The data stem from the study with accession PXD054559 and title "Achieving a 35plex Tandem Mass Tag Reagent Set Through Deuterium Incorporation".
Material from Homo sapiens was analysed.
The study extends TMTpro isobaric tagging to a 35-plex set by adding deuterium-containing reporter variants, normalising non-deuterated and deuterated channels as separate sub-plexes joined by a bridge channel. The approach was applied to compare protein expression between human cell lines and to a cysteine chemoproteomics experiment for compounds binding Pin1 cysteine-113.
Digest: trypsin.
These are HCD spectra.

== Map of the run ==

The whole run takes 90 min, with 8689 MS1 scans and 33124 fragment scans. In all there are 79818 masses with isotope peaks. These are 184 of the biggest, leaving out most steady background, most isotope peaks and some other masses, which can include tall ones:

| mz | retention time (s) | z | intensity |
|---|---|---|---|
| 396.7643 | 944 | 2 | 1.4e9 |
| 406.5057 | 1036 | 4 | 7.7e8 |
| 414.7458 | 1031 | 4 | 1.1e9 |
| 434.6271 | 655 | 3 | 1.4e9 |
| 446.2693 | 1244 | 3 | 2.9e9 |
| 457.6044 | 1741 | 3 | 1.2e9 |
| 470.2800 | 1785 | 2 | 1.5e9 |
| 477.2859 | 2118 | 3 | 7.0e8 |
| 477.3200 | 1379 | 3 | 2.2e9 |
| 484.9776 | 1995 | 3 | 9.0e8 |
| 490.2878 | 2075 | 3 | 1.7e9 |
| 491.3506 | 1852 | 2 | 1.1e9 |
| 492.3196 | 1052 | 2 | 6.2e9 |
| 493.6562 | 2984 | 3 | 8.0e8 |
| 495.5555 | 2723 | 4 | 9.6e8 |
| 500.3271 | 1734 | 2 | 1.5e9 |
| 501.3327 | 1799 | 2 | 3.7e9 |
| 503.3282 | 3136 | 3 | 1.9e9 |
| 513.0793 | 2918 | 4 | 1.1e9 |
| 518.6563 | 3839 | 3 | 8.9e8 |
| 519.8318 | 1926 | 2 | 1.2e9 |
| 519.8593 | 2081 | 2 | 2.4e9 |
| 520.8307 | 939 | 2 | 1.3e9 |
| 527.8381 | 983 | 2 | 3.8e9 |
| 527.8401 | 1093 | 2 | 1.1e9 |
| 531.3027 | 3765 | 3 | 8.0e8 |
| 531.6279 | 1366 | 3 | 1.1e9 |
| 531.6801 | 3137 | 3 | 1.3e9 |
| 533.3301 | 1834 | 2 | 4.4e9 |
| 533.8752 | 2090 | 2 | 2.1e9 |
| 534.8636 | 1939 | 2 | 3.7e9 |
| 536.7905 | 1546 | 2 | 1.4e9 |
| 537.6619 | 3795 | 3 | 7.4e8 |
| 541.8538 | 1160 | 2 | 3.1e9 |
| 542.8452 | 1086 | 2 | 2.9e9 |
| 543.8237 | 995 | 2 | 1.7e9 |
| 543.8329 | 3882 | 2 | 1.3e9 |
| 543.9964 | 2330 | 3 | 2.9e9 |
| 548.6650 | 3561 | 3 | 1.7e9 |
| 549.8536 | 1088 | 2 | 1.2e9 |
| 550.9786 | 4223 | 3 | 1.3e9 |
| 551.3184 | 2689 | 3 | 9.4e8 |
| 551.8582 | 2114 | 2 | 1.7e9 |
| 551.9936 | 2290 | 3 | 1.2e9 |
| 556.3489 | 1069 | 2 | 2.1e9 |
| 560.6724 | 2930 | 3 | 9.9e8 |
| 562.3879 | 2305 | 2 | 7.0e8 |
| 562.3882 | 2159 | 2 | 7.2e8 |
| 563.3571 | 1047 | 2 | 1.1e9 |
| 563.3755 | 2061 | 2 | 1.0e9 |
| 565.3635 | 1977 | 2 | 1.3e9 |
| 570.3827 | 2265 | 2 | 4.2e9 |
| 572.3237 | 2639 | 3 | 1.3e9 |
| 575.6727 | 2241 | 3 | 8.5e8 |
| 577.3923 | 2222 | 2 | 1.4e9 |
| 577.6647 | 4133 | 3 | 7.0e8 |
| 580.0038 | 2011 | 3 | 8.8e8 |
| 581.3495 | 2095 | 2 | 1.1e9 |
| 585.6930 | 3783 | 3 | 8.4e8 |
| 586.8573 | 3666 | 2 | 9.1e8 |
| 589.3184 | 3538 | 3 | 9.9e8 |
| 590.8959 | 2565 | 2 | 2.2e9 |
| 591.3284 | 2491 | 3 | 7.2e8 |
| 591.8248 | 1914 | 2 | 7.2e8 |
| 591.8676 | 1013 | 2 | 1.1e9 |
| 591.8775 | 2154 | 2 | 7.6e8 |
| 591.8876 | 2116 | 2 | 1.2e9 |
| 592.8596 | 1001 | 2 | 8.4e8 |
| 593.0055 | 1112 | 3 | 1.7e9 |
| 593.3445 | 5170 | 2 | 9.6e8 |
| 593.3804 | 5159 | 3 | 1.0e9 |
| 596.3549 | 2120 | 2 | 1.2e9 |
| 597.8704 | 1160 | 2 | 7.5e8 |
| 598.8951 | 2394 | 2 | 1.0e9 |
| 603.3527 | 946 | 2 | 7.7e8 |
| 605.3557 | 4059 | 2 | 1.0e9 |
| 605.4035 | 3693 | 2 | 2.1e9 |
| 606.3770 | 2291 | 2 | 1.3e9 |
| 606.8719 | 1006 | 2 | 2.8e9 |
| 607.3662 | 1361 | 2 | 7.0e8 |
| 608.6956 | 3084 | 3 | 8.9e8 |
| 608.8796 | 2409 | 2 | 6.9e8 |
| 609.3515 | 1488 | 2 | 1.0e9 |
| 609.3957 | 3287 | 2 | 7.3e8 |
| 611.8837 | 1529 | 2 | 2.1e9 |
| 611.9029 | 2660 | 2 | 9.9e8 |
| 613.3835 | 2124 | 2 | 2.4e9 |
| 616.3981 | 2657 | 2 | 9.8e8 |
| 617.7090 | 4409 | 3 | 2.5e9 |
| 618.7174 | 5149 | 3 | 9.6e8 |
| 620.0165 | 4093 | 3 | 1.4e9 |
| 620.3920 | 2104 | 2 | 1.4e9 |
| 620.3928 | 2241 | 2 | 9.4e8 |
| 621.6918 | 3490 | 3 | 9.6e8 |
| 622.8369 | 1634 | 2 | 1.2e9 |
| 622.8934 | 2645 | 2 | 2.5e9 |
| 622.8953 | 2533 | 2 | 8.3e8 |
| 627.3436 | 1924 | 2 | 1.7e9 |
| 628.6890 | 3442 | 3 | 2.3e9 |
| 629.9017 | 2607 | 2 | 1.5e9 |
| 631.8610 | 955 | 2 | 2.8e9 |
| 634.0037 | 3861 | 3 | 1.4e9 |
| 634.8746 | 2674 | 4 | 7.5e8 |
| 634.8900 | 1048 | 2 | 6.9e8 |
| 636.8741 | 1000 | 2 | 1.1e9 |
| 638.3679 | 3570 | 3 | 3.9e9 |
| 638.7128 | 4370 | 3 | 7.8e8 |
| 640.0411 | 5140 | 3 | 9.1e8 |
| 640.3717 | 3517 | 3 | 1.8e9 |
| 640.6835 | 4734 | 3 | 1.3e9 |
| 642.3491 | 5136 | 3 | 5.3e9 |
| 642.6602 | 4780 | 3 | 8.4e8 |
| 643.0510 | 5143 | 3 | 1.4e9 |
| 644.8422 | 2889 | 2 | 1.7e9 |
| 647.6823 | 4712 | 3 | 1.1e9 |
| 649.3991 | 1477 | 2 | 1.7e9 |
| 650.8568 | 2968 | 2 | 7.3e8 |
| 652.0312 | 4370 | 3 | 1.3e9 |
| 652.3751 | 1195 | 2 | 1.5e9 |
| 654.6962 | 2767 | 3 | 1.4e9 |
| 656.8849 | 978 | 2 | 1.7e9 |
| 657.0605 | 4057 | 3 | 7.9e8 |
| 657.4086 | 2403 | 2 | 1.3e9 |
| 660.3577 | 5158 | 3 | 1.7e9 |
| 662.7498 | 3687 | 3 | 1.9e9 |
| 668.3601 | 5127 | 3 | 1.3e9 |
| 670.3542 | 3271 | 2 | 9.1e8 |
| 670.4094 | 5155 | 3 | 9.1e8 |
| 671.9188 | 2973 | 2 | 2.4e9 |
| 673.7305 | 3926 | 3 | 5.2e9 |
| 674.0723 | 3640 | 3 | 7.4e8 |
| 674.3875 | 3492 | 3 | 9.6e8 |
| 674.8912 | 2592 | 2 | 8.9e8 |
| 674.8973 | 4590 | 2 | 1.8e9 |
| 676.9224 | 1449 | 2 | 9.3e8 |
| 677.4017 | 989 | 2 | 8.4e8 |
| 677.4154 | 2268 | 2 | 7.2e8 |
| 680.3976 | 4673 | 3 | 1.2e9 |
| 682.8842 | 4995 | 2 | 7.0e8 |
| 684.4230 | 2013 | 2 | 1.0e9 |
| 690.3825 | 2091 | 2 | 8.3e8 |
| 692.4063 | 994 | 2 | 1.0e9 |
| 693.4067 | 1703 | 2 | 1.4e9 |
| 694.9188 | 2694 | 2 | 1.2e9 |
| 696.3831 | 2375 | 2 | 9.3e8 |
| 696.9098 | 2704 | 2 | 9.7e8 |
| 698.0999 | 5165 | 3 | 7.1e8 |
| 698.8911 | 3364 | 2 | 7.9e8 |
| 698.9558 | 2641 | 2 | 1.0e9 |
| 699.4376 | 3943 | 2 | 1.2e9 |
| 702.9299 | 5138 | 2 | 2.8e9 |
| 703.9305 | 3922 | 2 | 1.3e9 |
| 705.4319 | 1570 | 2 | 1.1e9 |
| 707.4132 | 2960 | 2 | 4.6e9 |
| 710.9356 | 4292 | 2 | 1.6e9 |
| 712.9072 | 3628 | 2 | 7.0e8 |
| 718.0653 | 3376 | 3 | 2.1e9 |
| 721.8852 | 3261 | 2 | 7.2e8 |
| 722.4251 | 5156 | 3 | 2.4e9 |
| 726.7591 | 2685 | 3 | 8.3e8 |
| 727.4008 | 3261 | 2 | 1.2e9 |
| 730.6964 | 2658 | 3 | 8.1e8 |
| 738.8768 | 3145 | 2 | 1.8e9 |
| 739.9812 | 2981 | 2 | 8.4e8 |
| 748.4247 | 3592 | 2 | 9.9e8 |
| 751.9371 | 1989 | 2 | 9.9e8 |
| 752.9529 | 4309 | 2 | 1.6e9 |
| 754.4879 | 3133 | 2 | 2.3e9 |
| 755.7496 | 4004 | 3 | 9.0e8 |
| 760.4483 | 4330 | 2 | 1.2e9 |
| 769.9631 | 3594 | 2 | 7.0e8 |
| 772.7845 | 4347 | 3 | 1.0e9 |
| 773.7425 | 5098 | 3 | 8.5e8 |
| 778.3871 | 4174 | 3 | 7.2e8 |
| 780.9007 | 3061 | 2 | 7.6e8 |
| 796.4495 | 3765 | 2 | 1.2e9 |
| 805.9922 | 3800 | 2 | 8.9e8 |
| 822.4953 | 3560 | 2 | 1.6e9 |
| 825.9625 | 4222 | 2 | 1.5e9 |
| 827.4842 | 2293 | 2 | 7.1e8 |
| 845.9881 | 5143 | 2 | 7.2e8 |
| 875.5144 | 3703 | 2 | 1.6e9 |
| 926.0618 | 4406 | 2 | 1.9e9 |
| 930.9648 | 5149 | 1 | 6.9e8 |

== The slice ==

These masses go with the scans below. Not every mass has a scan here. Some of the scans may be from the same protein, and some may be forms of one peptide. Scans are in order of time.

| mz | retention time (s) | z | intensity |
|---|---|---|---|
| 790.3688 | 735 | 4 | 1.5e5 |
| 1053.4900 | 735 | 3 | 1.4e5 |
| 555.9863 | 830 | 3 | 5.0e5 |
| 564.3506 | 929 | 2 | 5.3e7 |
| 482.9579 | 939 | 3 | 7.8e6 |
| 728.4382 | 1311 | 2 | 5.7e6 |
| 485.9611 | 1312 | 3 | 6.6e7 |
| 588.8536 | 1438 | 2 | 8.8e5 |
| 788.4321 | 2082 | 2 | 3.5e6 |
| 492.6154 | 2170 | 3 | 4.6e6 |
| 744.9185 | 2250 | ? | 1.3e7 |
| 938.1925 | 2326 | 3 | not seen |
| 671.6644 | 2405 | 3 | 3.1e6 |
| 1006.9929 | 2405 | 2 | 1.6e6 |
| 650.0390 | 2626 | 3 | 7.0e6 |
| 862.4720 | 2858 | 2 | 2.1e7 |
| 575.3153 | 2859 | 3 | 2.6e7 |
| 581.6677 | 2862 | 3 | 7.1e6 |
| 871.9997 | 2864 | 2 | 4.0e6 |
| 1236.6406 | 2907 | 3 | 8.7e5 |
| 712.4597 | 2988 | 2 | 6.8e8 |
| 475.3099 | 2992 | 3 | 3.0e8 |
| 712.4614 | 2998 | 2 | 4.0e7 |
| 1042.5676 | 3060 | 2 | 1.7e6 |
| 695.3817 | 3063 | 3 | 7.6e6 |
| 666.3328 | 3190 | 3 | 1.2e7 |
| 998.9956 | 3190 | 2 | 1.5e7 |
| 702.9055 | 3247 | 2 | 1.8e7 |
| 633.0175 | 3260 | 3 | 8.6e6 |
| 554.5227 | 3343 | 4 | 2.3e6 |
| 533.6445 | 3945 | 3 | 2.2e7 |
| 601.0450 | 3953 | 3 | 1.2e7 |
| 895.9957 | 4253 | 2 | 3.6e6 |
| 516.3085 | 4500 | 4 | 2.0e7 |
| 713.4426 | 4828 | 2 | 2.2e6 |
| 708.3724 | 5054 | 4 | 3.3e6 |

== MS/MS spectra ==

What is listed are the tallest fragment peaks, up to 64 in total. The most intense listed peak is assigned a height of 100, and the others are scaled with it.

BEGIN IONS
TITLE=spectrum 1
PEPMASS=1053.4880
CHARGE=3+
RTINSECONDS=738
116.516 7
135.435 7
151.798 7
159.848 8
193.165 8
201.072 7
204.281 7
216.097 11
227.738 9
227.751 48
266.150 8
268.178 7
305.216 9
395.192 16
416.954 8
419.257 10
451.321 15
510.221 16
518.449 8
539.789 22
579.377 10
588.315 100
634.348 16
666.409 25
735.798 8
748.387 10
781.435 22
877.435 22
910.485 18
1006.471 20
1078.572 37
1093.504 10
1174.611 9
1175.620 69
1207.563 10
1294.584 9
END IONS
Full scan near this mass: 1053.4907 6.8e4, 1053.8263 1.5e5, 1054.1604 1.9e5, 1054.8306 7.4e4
Top hit: [TMTpro]-NGGTNEESNSSGNTNTDPPAEDSQK[TMTpro] - 0.99
Identified fragments: 451.321 y1, 579.377 y2, 666.409 y3, 781.435 y4, 910.485 y5, 1078.572 y7, 539.789 y7++, 1175.620 y8, 588.315 y8++, 419.257 b1, 634.348 b4, 748.387 b5, 877.435 b6, 1006.471 b7, 1093.504 b8, 1207.563 b9, 1294.584 b10, 216.097 int(TN), 266.150 int(PPA), 395.192 int(PPAE), 510.221 int(PPAED), 305.216 tag ion

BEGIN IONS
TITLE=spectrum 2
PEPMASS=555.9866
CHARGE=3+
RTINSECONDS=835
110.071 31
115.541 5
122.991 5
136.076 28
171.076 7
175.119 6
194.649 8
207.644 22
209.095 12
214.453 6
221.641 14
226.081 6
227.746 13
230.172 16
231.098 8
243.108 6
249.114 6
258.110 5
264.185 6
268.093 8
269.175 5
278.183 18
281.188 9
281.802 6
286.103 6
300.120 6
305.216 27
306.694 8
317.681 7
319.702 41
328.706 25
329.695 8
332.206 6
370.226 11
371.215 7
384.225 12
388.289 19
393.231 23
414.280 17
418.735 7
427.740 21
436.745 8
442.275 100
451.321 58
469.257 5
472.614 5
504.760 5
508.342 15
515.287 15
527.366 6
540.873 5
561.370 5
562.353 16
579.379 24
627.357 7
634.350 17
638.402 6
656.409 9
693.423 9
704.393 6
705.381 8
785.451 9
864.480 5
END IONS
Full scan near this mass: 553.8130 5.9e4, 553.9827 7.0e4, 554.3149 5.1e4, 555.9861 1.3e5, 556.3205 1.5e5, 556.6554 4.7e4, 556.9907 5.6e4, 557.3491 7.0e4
Top hit: [TMTpro]-HLTESTNQK[TMTpro] - 0.99
Identified fragments: 451.321 y1, 579.379 y2, 693.423 y3, 442.275 b1, 221.641 b1++, 278.183 b2++, 656.409 b3, 328.706 b3++, 785.451 b4, 393.231 b4++, 436.745 b5++, 561.370 y2-H2O, 562.353 y2-NH3, 864.480 y5-NH3, 269.175 b2-H2O++, 638.402 b3-H2O, 319.702 b3-H2O++, 384.225 b4-H2O++, 427.740 b5-H2O++, 414.280 a1, 527.366 a2, 231.098 int(TE), 243.108 int(NQ), 110.071 immonium H, 305.216 tag ion

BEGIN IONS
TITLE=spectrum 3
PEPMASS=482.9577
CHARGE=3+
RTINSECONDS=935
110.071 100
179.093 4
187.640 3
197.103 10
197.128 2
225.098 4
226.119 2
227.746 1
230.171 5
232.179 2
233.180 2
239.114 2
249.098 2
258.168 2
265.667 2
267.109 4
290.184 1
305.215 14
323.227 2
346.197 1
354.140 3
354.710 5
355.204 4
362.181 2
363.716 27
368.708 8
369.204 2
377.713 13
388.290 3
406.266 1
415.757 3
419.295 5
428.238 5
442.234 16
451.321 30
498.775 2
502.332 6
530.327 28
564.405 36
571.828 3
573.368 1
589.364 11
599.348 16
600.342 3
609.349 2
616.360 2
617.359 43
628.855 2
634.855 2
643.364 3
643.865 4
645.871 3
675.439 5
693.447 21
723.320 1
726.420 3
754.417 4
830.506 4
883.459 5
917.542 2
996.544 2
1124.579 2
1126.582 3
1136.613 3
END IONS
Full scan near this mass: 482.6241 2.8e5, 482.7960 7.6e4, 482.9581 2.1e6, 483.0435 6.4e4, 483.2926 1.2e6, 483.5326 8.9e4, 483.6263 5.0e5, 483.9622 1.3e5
Top hit: [TMTpro]-PQSHELK[TMTpro] - 0.98
Identified fragments: 451.321 y1, 564.405 y2, 693.447 y3, 830.506 y4, 415.757 y4++, 917.542 y5, 530.327 b2, 617.359 b3, 754.417 b4, 377.713 b4++, 883.459 b5, 442.234 b5++, 996.544 b6, 498.775 b6++, 675.439 y3-H2O, 599.348 b3-H2O, 368.708 b4-H2O++, 502.332 a2, 589.364 a3, 726.420 a4, 197.103 int(SH-CO), 225.098 int(SH), 239.114 int(HE-CO), 249.098 int(HE-H2O), 267.109 int(HE), 354.140 int(SHE), 110.071 immonium H, 305.215 tag ion

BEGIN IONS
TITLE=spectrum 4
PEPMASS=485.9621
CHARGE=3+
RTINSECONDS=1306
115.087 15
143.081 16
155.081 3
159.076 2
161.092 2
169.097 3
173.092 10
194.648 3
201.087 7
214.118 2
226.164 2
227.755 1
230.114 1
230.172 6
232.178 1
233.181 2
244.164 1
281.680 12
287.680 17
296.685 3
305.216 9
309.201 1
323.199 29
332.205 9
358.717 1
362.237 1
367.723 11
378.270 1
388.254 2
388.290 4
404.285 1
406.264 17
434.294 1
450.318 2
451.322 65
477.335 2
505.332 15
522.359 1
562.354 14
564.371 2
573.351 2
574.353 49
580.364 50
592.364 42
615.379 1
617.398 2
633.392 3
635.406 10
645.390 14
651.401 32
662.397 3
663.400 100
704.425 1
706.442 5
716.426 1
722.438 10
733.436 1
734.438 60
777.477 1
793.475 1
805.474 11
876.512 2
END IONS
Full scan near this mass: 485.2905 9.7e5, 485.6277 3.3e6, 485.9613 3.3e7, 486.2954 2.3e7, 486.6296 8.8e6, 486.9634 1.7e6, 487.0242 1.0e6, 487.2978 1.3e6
Top hit: [TMTpro]-TVSAAAAEK[TMTpro] - 0.99
Identified fragments: 451.322 y1, 226.164 y1++, 580.364 y2, 651.401 y3, 722.438 y4, 793.475 y5, 406.264 b1, 505.332 b2, 592.364 b3, 663.400 b4, 734.438 b5, 805.474 b6, 876.512 b7, 434.294 y1-NH3, 562.354 y2-H2O, 281.680 y2-H2O++, 633.392 y3-H2O, 704.425 y4-H2O, 574.353 b3-H2O, 645.390 b4-H2O, 716.426 b5-H2O, 378.270 a1, 477.335 a2, 564.371 a3, 635.406 a4, 706.442 a5, 777.477 a6, 115.087 int(AA-CO), 143.081 int(AA), 159.076 int(SA), 173.092 int(AE-CO), 201.087 int(AE), 214.118 int(AAA), 230.114 int(SAA), 305.216 tag ion

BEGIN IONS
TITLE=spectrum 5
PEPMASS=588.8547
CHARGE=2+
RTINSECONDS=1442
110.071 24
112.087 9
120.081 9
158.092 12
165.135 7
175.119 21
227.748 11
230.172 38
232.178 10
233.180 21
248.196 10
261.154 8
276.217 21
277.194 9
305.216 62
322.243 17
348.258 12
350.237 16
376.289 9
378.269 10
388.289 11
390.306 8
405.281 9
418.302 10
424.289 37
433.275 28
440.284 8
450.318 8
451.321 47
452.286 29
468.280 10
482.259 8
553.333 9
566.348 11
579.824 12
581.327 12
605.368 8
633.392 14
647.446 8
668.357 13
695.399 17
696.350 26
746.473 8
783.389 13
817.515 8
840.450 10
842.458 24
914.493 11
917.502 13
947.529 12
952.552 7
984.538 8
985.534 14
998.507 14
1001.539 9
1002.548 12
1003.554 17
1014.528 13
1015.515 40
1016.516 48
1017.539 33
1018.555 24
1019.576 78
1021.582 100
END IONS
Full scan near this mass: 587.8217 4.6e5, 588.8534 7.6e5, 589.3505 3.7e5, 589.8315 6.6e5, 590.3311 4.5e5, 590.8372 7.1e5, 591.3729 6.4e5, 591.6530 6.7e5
Top hit: [TMTpro]-QLSLAQGR - 0.90
Identified fragments: 175.119 y1, 433.275 b1, 633.392 b3, 746.473 b4, 817.515 b5, 158.092 y1-NH3, 405.281 a1, 112.087 immonium R-NH3, 305.216 tag ion

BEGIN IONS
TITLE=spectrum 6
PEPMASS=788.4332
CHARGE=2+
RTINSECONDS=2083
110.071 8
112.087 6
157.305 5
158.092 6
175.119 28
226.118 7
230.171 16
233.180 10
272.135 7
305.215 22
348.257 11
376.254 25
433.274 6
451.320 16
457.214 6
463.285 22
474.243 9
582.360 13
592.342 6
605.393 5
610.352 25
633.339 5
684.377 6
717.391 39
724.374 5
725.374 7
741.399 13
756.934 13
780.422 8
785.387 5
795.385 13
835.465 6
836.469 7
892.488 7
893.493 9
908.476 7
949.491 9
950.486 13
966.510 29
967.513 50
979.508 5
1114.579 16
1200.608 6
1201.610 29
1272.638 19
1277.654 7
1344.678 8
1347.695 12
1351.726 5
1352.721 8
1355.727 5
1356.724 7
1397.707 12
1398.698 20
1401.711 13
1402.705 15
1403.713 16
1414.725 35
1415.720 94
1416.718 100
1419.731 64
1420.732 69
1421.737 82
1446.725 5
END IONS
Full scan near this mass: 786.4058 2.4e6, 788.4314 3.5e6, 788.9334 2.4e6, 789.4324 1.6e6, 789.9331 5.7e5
Top hit: [TMTpro]-ASFPQGPIGGANR - 0.99
Identified fragments: 175.119 y1, 474.243 y5, 684.377 y7, 741.399 y8, 966.510 y10, 1200.608 y12, 376.254 b1, 463.285 b2, 610.352 b3, 835.465 b5, 892.488 b6, 158.092 y1-NH3, 272.135 y2-NH3, 457.214 y5-NH3, 724.374 y8-NH3, 949.491 y10-NH3, 592.342 b3-H2O, 348.257 a1, 582.360 a3, 112.087 immonium R-NH3, 305.215 tag ion

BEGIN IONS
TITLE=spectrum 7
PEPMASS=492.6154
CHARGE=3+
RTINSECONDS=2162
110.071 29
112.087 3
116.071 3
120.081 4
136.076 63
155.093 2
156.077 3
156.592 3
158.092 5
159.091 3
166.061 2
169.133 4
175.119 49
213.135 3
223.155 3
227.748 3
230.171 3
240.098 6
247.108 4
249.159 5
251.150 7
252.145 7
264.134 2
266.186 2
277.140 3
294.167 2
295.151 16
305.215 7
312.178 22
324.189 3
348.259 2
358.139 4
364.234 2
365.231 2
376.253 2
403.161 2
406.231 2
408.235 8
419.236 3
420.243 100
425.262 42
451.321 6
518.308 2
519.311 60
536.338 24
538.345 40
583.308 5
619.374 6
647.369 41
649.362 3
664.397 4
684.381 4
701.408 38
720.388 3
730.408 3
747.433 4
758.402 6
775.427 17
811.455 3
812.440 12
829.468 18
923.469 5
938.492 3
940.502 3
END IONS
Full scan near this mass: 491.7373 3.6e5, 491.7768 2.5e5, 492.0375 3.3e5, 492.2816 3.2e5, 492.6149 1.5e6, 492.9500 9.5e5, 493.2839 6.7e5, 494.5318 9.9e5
Top hit: [TMTpro]-DVQQYILHR - 0.99
Identified fragments: 175.119 y1, 312.178 y2, 156.592 y2++, 425.262 y3, 213.135 y3++, 538.345 y4, 701.408 y5, 829.468 y6, 420.243 b1, 519.311 b2, 647.369 b3, 775.427 b4, 938.492 b5, 158.092 y1-NH3, 294.167 y2-H2O, 295.151 y2-NH3, 408.235 y3-NH3, 684.381 y5-NH3, 812.440 y6-NH3, 940.502 y7-NH3, 758.402 b4-NH3, 619.374 a3, 747.433 a4, 223.155 int(LH-CO), 251.150 int(LH), 364.234 int(ILH), 110.071 immonium H, 112.087 immonium R-NH3, 136.076 immonium Y, 305.215 tag ion

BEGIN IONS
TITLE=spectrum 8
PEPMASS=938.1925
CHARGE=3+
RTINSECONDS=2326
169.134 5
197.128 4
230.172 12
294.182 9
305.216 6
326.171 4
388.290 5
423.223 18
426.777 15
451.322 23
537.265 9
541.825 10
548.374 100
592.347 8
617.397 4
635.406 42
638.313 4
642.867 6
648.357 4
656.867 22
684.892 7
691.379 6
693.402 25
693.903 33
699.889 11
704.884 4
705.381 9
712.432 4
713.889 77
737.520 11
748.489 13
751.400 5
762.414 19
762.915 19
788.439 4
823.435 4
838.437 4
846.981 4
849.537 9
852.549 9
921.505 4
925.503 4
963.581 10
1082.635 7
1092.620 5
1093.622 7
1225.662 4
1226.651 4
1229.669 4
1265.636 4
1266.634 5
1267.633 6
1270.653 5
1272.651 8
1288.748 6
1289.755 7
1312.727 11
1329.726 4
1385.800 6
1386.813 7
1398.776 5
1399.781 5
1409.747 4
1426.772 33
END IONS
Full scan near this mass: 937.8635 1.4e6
Top hit: [TMTpro]-K[TMTpro]DTETENPPVENTLSPK[TMTpro] isolated at M+1 - 0.99
Identified fragments: 451.322 y1, 548.374 y2, 635.406 y3, 748.489 y4, 849.537 y5, 963.581 y6, 1092.620 y7, 1288.748 y9, 1385.800 y10, 693.402 y10++, 737.520 b1, 852.549 b2, 426.777 b2++, 1082.635 b4, 541.825 b4++, 592.347 b5++, 1312.727 b6, 656.867 b6++, 1426.772 b7, 713.889 b7++, 762.414 b8++, 617.397 y3-H2O, 684.892 y10-NH3++, 648.357 b6-NH3++, 1409.747 b7-NH3, 704.884 b7-H2O++, 705.381 b7-NH3++, 1398.776 a7, 169.134 int(PV-CO), 197.128 int(PV), 294.182 int(PPV), 326.171 int(PVE), 423.223 int(PPVE), 537.265 int(PPVEN), 638.313 int(PPVENT), 305.216 tag ion, 693.903 y10++ M+1, 762.915 b8++ M+1, 1093.622 y7 M+1, 1289.755 y9 M+1, 1386.813 y10 M+1, 1399.781 a7 M+1

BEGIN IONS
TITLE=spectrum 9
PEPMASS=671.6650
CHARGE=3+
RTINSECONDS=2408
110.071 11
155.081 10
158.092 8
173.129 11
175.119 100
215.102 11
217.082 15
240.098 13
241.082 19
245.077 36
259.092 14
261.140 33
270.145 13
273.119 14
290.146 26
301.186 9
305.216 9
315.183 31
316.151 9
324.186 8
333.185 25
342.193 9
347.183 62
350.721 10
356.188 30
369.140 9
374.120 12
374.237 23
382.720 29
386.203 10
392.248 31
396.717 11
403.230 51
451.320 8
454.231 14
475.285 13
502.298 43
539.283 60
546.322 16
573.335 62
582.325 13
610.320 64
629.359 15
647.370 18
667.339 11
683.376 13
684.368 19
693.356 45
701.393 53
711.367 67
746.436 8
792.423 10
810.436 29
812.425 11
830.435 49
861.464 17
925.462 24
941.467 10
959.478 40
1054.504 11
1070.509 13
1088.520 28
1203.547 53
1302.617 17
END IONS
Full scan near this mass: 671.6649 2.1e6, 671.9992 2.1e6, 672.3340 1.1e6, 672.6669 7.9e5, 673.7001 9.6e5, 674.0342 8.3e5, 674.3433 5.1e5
Top hit: [TMTpro]-SM[Oxidation]ATVDEEEQAVLDR - 0.99
Identified fragments: 175.119 y1, 290.146 y2, 403.230 y3, 502.298 y4, 573.335 y5, 701.393 y6, 830.435 y7, 959.478 y8, 1088.520 y9, 1203.547 y10, 1302.617 y11, 392.248 b1, 539.283 b2, 610.320 b3, 711.367 b4, 810.436 b5, 925.462 b6, 1054.504 b7, 158.092 y1-NH3, 273.119 y2-NH3, 386.203 y3-NH3, 683.376 y6-H2O, 684.368 y6-NH3, 342.193 y6-H2O++, 812.425 y7-H2O, 941.467 y8-H2O, 1070.509 y9-H2O, 475.285 b2-CH4SO, 546.322 b3-CH4SO, 647.370 b4-CH4SO, 693.356 b4-H2O, 746.436 b5-CH4SO, 792.423 b5-H2O, 861.464 b6-CH4SO, 582.325 a3, 215.102 int(VD), 217.082 int(DE-CO), 241.082 int(EE-H2O), 245.077 int(DE), 259.092 int(EE), 316.151 int(TVD), 374.120 int(DEE), 305.216 tag ion

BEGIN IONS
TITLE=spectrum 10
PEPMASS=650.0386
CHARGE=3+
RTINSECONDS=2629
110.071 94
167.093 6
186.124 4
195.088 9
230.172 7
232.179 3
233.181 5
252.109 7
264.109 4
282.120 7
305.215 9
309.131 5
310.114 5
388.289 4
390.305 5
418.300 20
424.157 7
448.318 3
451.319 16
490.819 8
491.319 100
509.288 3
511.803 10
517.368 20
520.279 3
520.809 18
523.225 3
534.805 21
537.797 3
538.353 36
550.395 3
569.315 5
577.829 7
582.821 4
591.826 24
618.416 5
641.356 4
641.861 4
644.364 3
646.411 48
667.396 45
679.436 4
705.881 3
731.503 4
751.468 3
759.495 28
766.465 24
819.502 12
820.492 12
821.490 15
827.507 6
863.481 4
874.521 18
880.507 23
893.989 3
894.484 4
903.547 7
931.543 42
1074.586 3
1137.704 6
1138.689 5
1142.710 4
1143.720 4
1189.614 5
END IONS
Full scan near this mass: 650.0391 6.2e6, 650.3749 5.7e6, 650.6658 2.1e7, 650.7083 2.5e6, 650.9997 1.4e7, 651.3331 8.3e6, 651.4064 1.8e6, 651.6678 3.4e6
Top hit: [TMTpro]-LVEIN[Deamidated]GHNVESK[TMTpro] - 0.99
Identified fragments: 451.319 y1, 538.353 y2, 667.396 y3, 766.465 y4, 880.507 y5, 509.288 y6++, 1074.586 y7, 537.797 y7++, 1189.614 y8, 418.300 b1, 517.368 b2, 646.411 b3, 759.495 b4, 874.521 b5, 931.543 b6, 534.805 b7++, 591.826 b8++, 641.356 b9++, 705.881 b10++, 863.481 y5-NH3, 582.821 b8-H2O++, 390.305 a1, 618.416 a3, 731.503 a4, 903.547 a6, 644.364 prec-NH3+++, 167.093 int(GH-CO), 195.088 int(GH), 252.109 int(HN), 309.131 int(GHN), 310.114 int(N[Deamidated]GH), 424.157 int(N[Deamidated]GHN), 110.071 immonium H, 305.215 tag ion, 641.861 b9++ M+1

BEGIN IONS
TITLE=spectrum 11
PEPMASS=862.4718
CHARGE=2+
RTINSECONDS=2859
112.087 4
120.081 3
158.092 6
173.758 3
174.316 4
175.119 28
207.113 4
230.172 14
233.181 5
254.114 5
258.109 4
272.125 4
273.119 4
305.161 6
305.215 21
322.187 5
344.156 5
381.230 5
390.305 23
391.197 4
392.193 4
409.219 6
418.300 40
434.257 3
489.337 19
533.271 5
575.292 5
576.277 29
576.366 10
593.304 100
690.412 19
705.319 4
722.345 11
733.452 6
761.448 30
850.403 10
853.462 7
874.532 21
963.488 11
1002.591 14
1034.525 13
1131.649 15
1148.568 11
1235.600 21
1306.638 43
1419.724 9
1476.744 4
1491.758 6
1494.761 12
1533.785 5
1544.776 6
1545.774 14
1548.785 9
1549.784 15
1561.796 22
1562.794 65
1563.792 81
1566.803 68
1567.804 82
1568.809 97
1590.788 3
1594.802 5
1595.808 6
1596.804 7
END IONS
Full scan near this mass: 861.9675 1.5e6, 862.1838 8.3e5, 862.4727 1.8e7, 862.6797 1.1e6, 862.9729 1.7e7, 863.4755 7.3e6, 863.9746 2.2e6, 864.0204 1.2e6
Top hit: [TMTpro]-LASNALQEPSSFR - 0.99
Identified fragments: 175.119 y1, 322.187 y2, 409.219 y3, 593.304 y5, 722.345 y6, 850.403 y7, 963.488 y8, 1034.525 y9, 1148.568 y10, 1235.600 y11, 1306.638 y12, 418.300 b1, 489.337 b2, 576.366 b3, 690.412 b4, 761.448 b5, 874.532 b6, 1002.591 b7, 158.092 y1-NH3, 305.161 y2-NH3, 392.193 y3-NH3, 575.292 y5-H2O, 576.277 y5-NH3, 705.319 y6-NH3, 390.305 a1, 733.452 a5, 853.462 prec-H2O++, 254.114 int(PSS-H2O), 258.109 int(QE), 272.125 int(PSS), 273.119 int(ASN), 344.156 int(ASNA), 112.087 immonium R-NH3, 120.081 immonium F, 305.215 tag ion

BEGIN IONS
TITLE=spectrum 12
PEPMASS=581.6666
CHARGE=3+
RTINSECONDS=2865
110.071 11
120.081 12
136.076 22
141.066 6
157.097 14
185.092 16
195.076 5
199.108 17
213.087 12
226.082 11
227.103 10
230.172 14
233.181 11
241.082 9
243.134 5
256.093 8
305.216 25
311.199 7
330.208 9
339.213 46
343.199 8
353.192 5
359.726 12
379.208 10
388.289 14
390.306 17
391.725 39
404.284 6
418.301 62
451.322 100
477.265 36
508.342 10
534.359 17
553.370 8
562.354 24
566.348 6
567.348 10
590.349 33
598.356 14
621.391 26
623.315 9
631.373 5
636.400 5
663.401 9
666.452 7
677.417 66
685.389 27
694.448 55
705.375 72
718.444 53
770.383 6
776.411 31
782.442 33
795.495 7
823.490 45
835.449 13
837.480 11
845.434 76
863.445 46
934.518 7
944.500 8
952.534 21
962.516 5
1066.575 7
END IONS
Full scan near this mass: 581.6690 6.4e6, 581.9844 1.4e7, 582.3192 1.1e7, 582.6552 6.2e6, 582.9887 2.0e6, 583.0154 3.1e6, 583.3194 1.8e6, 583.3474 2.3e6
Top hit: [TMTpro]-IYLEENPEK[TMTpro] - 0.95
Identified fragments: 451.322 y1, 677.417 y3, 339.213 y3++, 418.301 b1, 694.448 b3, 823.490 b4, 952.534 b5, 1066.575 b6, 562.354 y2-H2O, 330.208 y3-H2O++, 934.518 b5-H2O, 390.306 a1, 553.370 a2, 666.452 a3, 795.495 a4, 136.076 immonium Y, 305.216 tag ion
Another precursor seems to contribute: [TMTpro]-GDLDASVPSM[Oxidation]K[TMTpro] [z=3] - 477.265 b2, 590.349 b3, 598.356 y2, 685.389 y3, 705.375 b4, 776.411 b5, 782.442 y4, 863.445 b6, 962.516 b7

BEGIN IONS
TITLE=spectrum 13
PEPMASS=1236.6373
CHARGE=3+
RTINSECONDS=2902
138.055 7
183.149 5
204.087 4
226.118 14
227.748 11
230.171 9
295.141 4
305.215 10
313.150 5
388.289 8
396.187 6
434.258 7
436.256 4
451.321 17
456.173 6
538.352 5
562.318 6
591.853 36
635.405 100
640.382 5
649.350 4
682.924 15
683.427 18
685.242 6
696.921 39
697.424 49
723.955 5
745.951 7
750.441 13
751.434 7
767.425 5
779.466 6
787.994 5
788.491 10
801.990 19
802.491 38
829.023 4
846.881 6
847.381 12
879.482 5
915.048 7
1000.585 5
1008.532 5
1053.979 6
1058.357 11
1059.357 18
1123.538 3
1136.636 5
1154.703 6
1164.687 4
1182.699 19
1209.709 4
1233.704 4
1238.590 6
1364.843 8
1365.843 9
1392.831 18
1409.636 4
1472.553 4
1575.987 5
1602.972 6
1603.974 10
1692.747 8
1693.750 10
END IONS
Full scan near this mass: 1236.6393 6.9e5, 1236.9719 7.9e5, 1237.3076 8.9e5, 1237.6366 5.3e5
Top hit: [TMTpro]-EQSTK[TMTpro]PIPLPQSTPGEGDNDEEDPSK[TMTpro] - 0.99
Identified fragments: 451.321 y1, 538.352 y2, 635.405 y3, 879.482 y5, 1123.538 y7, 1409.636 y10, 1692.747 y13, 846.881 y13++, 434.258 b1, 562.318 b2, 649.350 b3, 1182.699 b5, 591.853 b5++, 640.382 b6++, 1392.831 b7, 696.921 b7++, 1602.972 b9, 801.990 b9++, 1164.687 b5-H2O, 1154.703 a5, 1364.843 a7, 226.118 int(PQ), 295.141 int(PQS-H2O), 313.150 int(PQS), 436.256 int(PLPQ), 456.173 int(PGEGD), 305.215 tag ion, 697.424 b7++ M+1, 1365.843 a7 M+1, 1603.974 b9 M+1, 1693.750 y13 M+1

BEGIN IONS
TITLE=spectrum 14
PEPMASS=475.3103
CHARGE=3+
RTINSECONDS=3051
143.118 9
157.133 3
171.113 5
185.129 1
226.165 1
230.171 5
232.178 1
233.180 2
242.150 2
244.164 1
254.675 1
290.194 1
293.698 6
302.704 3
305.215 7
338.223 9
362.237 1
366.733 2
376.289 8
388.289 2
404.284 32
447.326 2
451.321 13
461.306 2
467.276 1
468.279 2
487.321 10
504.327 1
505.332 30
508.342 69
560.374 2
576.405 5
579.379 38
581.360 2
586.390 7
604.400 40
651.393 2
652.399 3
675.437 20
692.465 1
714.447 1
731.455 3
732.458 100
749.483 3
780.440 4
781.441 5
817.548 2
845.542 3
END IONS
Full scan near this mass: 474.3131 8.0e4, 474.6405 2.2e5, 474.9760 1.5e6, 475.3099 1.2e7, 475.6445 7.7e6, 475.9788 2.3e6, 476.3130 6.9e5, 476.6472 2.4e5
Top hit: [TMTpro]-VTVAGLAGK[TMTpro] - 0.99
Identified fragments: 451.321 y1, 226.165 y1++, 508.342 y2, 254.675 y2++, 579.379 y3, 290.194 y3++, 692.465 y4, 749.483 y5, 404.284 b1, 505.332 b2, 604.400 b3, 675.437 b4, 732.458 b5, 845.542 b6, 338.223 y4-NH3++, 366.733 y5-NH3++, 487.321 b2-H2O, 586.390 b3-H2O, 714.447 b5-H2O, 376.289 a1, 576.405 a3, 817.548 a6, 143.118 int(VA-CO), 157.133 int(LA-CO), 171.113 int(VA), 185.129 int(LA), 242.150 int(AGL), 305.215 tag ion

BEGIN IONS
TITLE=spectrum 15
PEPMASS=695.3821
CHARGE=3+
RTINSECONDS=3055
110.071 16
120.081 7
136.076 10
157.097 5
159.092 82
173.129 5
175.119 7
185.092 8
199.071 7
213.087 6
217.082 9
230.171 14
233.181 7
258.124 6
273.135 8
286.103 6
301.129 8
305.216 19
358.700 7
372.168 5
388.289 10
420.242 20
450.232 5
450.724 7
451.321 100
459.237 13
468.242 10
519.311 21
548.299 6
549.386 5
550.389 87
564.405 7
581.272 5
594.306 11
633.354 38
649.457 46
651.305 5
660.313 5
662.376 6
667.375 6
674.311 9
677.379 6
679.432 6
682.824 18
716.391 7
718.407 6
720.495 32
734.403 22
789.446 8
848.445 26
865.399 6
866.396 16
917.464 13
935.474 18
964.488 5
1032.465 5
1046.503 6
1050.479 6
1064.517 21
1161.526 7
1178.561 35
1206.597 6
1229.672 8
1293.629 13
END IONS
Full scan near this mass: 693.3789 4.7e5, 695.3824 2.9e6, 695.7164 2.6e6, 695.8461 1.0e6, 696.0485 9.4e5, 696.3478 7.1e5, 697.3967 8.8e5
Top hit: [TMTpro]-DVNTNSENWAVVK[TMTpro] - 0.99
Identified fragments: 451.321 y1, 550.389 y2, 649.457 y3, 720.495 y4, 420.242 b1, 519.311 b2, 633.354 b3, 734.403 b4, 848.445 b5, 935.474 b6, 1064.517 b7, 1178.561 b8, 716.391 b4-H2O, 917.464 b6-H2O, 1046.503 b7-H2O, 1161.526 b8-NH3, 199.071 int(SE-H2O), 217.082 int(SE), 258.124 int(WA), 273.135 int(NW-CO), 301.129 int(NW), 372.168 int(NWA), 159.092 immonium W, 305.216 tag ion

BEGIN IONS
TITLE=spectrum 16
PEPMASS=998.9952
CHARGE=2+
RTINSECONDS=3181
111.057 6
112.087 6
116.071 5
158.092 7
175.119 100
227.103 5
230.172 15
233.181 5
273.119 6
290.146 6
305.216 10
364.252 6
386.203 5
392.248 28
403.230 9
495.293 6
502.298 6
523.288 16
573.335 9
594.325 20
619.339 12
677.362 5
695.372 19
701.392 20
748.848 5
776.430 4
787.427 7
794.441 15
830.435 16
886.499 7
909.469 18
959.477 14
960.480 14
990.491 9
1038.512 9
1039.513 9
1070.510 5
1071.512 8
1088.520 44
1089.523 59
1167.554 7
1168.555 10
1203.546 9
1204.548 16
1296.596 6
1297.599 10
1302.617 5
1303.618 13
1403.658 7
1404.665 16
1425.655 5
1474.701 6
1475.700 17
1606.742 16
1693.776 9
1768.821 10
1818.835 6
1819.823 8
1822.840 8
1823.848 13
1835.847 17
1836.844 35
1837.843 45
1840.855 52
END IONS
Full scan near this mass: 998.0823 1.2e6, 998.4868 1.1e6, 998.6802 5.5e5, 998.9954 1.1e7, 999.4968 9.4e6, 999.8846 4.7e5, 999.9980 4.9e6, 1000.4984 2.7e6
Compared with scan 9, this peptide measures about 16.00 Da lighter. Shared peaks include that scan's y4, y5, y6, y7, y8, y9, y10 and y11. Shifted by that mass: scan 9's b2 to 523.288, b3 to 594.325, b4 to 695.372, b5 to 794.441, b6 to 909.469.
Top hit: [TMTpro]-SMATVDEEEQAVLDR - 0.99
Identified fragments: 175.119 y1, 290.146 y2, 403.230 y3, 502.298 y4, 573.335 y5, 701.392 y6, 830.435 y7, 959.477 y8, 1088.520 y9, 1203.546 y10, 1302.617 y11, 1403.658 y12, 1474.701 y13, 392.248 b1, 523.288 b2, 594.325 b3, 695.372 b4, 794.441 b5, 909.469 b6, 1038.512 b7, 1167.554 b8, 1296.596 b9, 158.092 y1-NH3, 273.119 y2-NH3, 386.203 y3-NH3, 1070.510 y9-H2O, 677.362 b4-H2O, 776.430 b5-H2O, 364.252 a1, 495.293 a2, 990.491 prec-NH3++, 112.087 immonium R-NH3, 305.216 tag ion, 960.480 y8 M+1, 1039.513 b7 M+1, 1089.523 y9 M+1

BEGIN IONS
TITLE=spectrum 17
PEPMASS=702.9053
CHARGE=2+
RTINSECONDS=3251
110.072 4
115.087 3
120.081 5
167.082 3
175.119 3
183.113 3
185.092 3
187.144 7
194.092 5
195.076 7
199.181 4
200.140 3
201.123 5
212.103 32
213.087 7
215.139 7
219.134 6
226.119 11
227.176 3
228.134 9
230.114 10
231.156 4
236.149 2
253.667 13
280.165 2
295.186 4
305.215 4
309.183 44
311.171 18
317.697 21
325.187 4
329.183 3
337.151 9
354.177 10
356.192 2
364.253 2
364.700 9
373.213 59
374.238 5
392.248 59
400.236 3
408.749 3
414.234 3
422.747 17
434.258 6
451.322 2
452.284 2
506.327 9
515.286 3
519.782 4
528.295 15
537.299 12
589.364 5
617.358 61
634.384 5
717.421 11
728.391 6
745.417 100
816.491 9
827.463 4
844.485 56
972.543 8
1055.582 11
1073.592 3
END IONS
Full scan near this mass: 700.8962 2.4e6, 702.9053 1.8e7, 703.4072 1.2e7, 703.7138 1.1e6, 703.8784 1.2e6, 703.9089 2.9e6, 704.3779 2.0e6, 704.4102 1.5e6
Top hit: [TMTpro]-SPQQVQTLLS - 0.99
Identified fragments: 219.134 y2, 392.248 b1, 617.358 b3, 745.417 b4, 844.485 b5, 972.543 b6, 1073.592 b7, 201.123 y2-H2O, 728.391 b4-NH3, 827.463 b5-NH3, 1055.582 b7-H2O, 364.253 a1, 589.364 a3, 717.421 a4, 816.491 a5, 187.144 int(TL-CO), 199.181 int(LL-CO), 200.140 int(QV-CO), 212.103 int(QT-H2O), 215.139 int(TL), 226.119 int(PQ), 227.176 int(LL), 228.134 int(QV), 230.114 int(QT), 311.171 int(VQT-H2O), 329.183 int(VQT), 354.177 int(PQQ), 356.192 int(QQV), 305.215 tag ion

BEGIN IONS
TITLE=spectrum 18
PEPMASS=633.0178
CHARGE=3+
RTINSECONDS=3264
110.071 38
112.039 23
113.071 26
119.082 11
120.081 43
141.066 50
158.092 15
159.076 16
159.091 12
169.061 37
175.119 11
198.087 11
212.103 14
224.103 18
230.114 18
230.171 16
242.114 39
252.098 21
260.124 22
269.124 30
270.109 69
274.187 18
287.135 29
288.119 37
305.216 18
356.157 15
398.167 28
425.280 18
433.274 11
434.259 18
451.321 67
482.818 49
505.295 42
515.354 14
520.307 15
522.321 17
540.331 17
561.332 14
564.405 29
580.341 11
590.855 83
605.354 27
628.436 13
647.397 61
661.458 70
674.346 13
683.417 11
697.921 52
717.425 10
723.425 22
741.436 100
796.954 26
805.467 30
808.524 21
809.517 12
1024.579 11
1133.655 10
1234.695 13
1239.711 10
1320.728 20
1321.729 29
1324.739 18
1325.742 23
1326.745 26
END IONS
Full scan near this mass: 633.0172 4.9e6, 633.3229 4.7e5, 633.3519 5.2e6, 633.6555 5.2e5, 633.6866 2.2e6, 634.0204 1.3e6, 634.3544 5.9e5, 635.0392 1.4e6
Top hit: [Acetyl]-SGTQSTITDRFPLK[TMTpro] - 0.99
Identified fragments: 451.321 y1, 564.405 y2, 661.458 y3, 808.524 y4, 482.818 y5++, 540.331 y6++, 590.855 y7++, 647.397 y8++, 697.921 y9++, 741.436 y10++, 805.467 y11++, 288.119 b3, 796.954 y11-NH3++, 169.061 b2-H2O, 270.109 b3-H2O, 398.167 b4-H2O, 159.076 a2, 260.124 a3, 212.103 int(TQ-H2O), 230.114 int(TQ), 269.124 int(GTQ-H2O), 287.135 int(GTQ), 120.081 immonium F, 305.216 tag ion

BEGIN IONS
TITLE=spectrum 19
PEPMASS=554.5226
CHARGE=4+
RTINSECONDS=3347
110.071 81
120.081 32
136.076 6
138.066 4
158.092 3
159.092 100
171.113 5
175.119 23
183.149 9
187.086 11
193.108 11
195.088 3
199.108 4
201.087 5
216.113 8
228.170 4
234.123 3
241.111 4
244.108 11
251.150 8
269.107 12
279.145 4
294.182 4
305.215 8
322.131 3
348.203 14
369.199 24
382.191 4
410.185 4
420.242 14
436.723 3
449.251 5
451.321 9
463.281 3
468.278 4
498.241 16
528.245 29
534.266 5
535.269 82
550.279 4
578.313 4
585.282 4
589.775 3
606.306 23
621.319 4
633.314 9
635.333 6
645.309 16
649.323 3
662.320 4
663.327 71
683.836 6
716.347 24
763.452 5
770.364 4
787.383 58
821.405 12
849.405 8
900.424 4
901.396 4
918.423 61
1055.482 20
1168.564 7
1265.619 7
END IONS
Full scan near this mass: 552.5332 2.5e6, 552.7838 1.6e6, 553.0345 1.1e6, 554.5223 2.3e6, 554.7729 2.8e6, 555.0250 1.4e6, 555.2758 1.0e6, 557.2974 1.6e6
Top hit: [TMTpro]-DDAGWTPLHMAAFEGHR - 0.99
Identified fragments: 175.119 y1, 369.199 y3, 498.241 y4, 645.309 y5, 716.347 y6, 787.383 y7, 918.423 y8, 1055.482 y9, 528.245 y9++, 1168.564 y10, 1265.619 y11, 633.314 y11++, 683.836 y12++, 420.242 b1, 535.269 b2, 606.306 b3, 663.327 b4, 849.405 b5, 649.323 b9++, 158.092 y1-NH3, 241.111 y4-NH3++, 770.364 y7-NH3, 901.396 y8-NH3, 578.313 a3, 635.333 a4, 821.405 a5, 171.113 int(TP-CO), 195.088 int(GH), 199.108 int(TP), 216.113 int(GW-CO), 244.108 int(GW), 251.150 int(LH), 269.107 int(HM), 348.203 int(PLH), 382.191 int(LHM), 449.251 int(TPLH), 550.279 int(PLHMA), 621.319 int(PLHMAA), 110.071 immonium H, 120.081 immonium F, 159.092 immonium W, 305.215 tag ion

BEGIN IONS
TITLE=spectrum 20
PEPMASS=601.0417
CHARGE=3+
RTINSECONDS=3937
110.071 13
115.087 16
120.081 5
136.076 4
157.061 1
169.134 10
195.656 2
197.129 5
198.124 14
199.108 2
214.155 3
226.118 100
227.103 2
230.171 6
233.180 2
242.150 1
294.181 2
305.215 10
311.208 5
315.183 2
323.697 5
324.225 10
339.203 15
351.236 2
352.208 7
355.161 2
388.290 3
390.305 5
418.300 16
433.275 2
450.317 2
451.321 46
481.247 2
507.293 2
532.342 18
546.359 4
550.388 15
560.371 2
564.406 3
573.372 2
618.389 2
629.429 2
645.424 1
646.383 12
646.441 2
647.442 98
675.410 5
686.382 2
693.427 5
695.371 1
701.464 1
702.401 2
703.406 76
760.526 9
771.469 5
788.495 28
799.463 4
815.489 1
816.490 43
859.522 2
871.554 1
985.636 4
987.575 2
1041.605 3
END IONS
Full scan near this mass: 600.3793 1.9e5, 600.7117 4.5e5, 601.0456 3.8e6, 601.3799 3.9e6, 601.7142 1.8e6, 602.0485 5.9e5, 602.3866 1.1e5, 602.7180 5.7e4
Top hit: [TMTpro]-LNNGIPQIPVK[TMTpro] - 0.90
Identified fragments: 451.321 y1, 550.388 y2, 647.442 y3, 324.225 y3++, 760.526 y4, 985.636 y6, 418.300 b1, 532.342 b2, 646.383 b3, 703.406 b4, 816.490 b5, 1041.605 b7, 629.429 y3-H2O, 871.554 y5-NH3, 686.382 b4-NH3, 799.463 b5-NH3, 390.305 a1, 618.389 a3, 675.410 a4, 788.495 a5, 169.134 int(PV-CO), 197.129 int(PV), 198.124 int(PQ-CO), 214.155 int(QI-CO), 226.118 int(PQ), 242.150 int(QI), 339.203 int(IPQ), 305.215 tag ion

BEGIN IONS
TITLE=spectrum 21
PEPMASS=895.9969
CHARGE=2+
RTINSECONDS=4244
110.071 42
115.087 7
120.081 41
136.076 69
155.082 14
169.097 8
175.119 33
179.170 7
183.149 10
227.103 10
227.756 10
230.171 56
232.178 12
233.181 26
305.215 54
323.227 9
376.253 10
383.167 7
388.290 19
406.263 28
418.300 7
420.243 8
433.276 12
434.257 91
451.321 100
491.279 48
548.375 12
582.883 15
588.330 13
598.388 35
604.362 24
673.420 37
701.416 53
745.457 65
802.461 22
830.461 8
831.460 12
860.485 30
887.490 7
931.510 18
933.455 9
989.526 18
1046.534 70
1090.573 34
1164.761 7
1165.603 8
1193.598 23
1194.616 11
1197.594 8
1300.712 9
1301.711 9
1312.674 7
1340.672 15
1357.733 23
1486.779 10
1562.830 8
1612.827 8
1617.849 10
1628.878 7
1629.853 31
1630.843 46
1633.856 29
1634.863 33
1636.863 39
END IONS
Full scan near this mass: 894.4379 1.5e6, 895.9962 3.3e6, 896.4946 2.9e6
Top hit: [TMTpro]-EGPITEDFFK[TMTpro] - 0.99
Identified fragments: 451.321 y1, 598.388 y2, 745.457 y3, 860.485 y4, 989.526 y5, 1090.573 y6, 1300.712 y8, 1357.733 y9, 434.257 b1, 491.279 b2, 588.330 b3, 701.416 b4, 802.461 b5, 931.510 b6, 1046.534 b7, 1193.598 b8, 1340.672 b9, 406.263 a1, 673.420 a4, 1165.603 a8, 1312.674 a9, 887.490 prec-NH3++, 155.082 int(GP), 120.081 immonium F, 305.215 tag ion, 1301.711 y8 M+1

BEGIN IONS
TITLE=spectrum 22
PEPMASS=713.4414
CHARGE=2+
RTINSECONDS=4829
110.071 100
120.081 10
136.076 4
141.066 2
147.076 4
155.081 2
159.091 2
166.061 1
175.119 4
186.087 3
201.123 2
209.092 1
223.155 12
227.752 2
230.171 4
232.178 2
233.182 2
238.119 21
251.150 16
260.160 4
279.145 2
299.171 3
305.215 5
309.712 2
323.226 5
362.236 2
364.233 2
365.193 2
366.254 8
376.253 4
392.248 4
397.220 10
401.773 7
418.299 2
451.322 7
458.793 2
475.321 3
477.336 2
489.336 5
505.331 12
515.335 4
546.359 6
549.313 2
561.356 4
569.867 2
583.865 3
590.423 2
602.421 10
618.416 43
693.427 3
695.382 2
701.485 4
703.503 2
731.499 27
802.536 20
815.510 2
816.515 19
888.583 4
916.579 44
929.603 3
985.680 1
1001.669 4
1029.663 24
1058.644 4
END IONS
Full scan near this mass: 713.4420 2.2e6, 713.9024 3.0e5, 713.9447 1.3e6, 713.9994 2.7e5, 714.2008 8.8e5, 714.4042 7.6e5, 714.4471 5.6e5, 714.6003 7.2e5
Top hit: [TMTpro]-SLLIANLHLQ - 0.99
Identified fragments: 147.076 y1, 260.160 y2, 397.220 y3, 695.382 y6, 392.248 b1, 505.331 b2, 618.416 b3, 731.499 b4, 802.536 b5, 916.579 b6, 1029.663 b7, 583.865 b8++, 477.336 a2, 590.423 a3, 703.503 a4, 888.583 a6, 1001.669 a7, 186.087 int(AN), 223.155 int(LH-CO), 251.150 int(LH), 299.171 int(IAN), 364.233 int(LHL), 365.193 int(NLH), 110.071 immonium H, 305.215 tag ion

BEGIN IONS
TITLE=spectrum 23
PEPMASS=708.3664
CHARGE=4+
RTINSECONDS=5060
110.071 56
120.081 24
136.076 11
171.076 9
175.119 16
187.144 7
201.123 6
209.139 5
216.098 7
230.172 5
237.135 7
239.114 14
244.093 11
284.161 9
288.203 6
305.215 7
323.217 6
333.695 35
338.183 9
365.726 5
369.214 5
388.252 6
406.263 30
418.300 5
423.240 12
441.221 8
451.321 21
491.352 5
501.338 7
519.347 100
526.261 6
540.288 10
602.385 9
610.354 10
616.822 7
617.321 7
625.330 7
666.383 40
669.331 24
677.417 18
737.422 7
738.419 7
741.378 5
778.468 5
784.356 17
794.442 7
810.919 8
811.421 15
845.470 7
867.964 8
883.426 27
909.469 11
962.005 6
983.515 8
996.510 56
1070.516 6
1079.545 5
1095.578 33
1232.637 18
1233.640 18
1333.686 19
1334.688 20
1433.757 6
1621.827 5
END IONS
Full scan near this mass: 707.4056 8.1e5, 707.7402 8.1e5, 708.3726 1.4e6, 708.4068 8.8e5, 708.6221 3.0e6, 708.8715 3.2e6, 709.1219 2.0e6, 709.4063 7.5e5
Top hit: [TMTpro]-TLM[Oxidation]AGDSTLSTVTHVIVDEVHER - 0.90
Identified fragments: 175.119 y1, 441.221 y3, 540.288 y4, 669.331 y5, 784.356 y6, 883.426 y7, 1095.578 y9, 1232.637 y10, 616.822 y10++, 1333.686 y11, 810.919 y14++, 406.263 b1, 519.347 b2, 666.383 b3, 737.422 b4, 794.442 b5, 909.469 b6, 996.510 b7, 501.338 b2-H2O, 602.385 b3-CH4SO, 845.470 b6-CH4SO, 1079.545 b8-H2O, 491.352 a2, 201.123 int(LS), 209.139 int(HV-CO), 237.135 int(HV), 239.114 int(TH), 244.093 int(AGD), 338.183 int(VTH), 110.071 immonium H, 305.215 tag ion, 617.321 y10++ M+1, 811.421 y14++ M+1, 1233.640 y10 M+1, 1334.688 y11 M+1

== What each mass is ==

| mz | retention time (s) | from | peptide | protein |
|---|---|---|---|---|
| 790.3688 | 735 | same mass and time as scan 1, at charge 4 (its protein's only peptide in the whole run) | [TMTpro]-NGGTNEESNSSGNTNTDPPAEDSQK[TMTpro] | TGS1 (rests on one peptide) |
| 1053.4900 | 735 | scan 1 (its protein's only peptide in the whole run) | [TMTpro]-NGGTNEESNSSGNTNTDPPAEDSQK[TMTpro] | TGS1 (rests on one peptide) |
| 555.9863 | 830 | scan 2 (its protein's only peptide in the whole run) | [TMTpro]-HLTESTNQK[TMTpro] | CDK5RAP2 (rests on one peptide) |
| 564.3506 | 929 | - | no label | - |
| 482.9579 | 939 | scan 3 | [TMTpro]-PQSHELK[TMTpro] | NUDCD3 |
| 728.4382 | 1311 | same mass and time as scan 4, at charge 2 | [TMTpro]-TVSAAAAEK[TMTpro] | NUDCD3 |
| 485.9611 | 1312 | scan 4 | [TMTpro]-TVSAAAAEK[TMTpro] | NUDCD3 |
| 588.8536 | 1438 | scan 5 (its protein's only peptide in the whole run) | [TMTpro]-QLSLAQGR | LARGE1 (rests on one peptide) |
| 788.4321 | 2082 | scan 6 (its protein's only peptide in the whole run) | [TMTpro]-ASFPQGPIGGANR | LYPLA1 (rests on one peptide) |
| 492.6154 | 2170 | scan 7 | [TMTpro]-DVQQYILHR | ANKRD50 |
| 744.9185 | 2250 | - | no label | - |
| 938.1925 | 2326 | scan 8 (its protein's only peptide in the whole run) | [TMTpro]-K[TMTpro]DTETENPPVENTLSPK[TMTpro] isolated at M+1 | TGS1 (rests on one peptide) |
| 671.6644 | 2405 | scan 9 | [TMTpro]-SM[Oxidation]ATVDEEEQAVLDR | NUDCD3 |
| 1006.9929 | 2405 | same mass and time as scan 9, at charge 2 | [TMTpro]-SM[Oxidation]ATVDEEEQAVLDR | NUDCD3 |
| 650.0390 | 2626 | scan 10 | [TMTpro]-LVEIN[Deamidated]GHNVESK[TMTpro] | MYO18A |
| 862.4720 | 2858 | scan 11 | [TMTpro]-LASNALQEPSSFR | YTHDC2 |
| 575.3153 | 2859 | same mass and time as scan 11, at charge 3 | [TMTpro]-LASNALQEPSSFR | YTHDC2 |
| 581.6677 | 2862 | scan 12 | [TMTpro]-IYLEENPEK[TMTpro] | ARHGEF12 |
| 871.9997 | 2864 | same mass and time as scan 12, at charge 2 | [TMTpro]-IYLEENPEK[TMTpro] | ARHGEF12 |
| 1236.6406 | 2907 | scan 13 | [TMTpro]-EQSTK[TMTpro]PIPLPQSTPGEGDNDEEDPSK[TMTpro] | ARHGEF12 |
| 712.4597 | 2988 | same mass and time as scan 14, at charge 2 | [TMTpro]-VTVAGLAGK[TMTpro] | PARK7 |
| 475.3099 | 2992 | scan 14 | [TMTpro]-VTVAGLAGK[TMTpro] | PARK7 |
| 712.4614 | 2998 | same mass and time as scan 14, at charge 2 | [TMTpro]-VTVAGLAGK[TMTpro] | PARK7 |
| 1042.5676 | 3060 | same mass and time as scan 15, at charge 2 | [TMTpro]-DVNTNSENWAVVK[TMTpro] | YTHDC2 |
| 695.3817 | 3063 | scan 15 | [TMTpro]-DVNTNSENWAVVK[TMTpro] | YTHDC2 |
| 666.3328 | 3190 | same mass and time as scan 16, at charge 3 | [TMTpro]-SMATVDEEEQAVLDR | NUDCD3 |
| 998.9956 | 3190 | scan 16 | [TMTpro]-SMATVDEEEQAVLDR | NUDCD3 |
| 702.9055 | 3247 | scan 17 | [TMTpro]-SPQQVQTLLS | COG6 |
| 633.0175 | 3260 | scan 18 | [Acetyl]-SGTQSTITDRFPLK[TMTpro] | ARHGEF12 |
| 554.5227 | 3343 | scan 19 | [TMTpro]-DDAGWTPLHMAAFEGHR | ANKRD50 |
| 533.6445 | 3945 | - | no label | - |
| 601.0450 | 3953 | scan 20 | [TMTpro]-LNNGIPQIPVK[TMTpro] | YTHDC2 |
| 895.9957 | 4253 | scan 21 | [TMTpro]-EGPITEDFFK[TMTpro] | COG6 |
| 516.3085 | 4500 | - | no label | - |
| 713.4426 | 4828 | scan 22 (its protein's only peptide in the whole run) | [TMTpro]-SLLIANLHLQ | FAM91A1 (rests on one peptide) |
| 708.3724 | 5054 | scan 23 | [TMTpro]-TLM[Oxidation]AGDSTLSTVTHVIVDEVHER | YTHDC2 |

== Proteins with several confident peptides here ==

- Scans 1 and 8: 2 peptides of Trimethylguanosine synthase (TGS1, Q96RS0). These scans cover residues 175-191 and 367-391 of its 853 residues.
- Scans 3, 4, 9 and 16: 3 peptides of NudC domain-containing protein 3 (NUDCD3, Q8IVD9). These scans cover residues 98-106, 293-307 and 320-326 of its 361 residues.
- Scans 7 and 19: 2 peptides of Ankyrin repeat domain-containing protein 50 (ANKRD50, Q9ULJ7). These scans cover residues 265-273 and 844-860 of its 1429 residues.
- Scans 11, 15, 20 and 23: 4 peptides of 3'-5' RNA helicase YTHDC2 (YTHDC2, Q9H6S0). These scans cover residues 170-180, 299-321, 960-972 and 1069-1081 of its 1430 residues.
- Scans 12, 13 and 18: 3 peptides of Rho guanine nucleotide exchange factor 12 (ARHGEF12, Q9NZN5). These scans cover residues 2-15, 318-326 and 1136-1161 of its 1544 residues.
- Scans 17 and 21: 2 peptides of Conserved oligomeric Golgi complex subunit 6 (COG6, Q9Y2V7). These scans cover residues 175-184 and 648-657 of its 657 residues.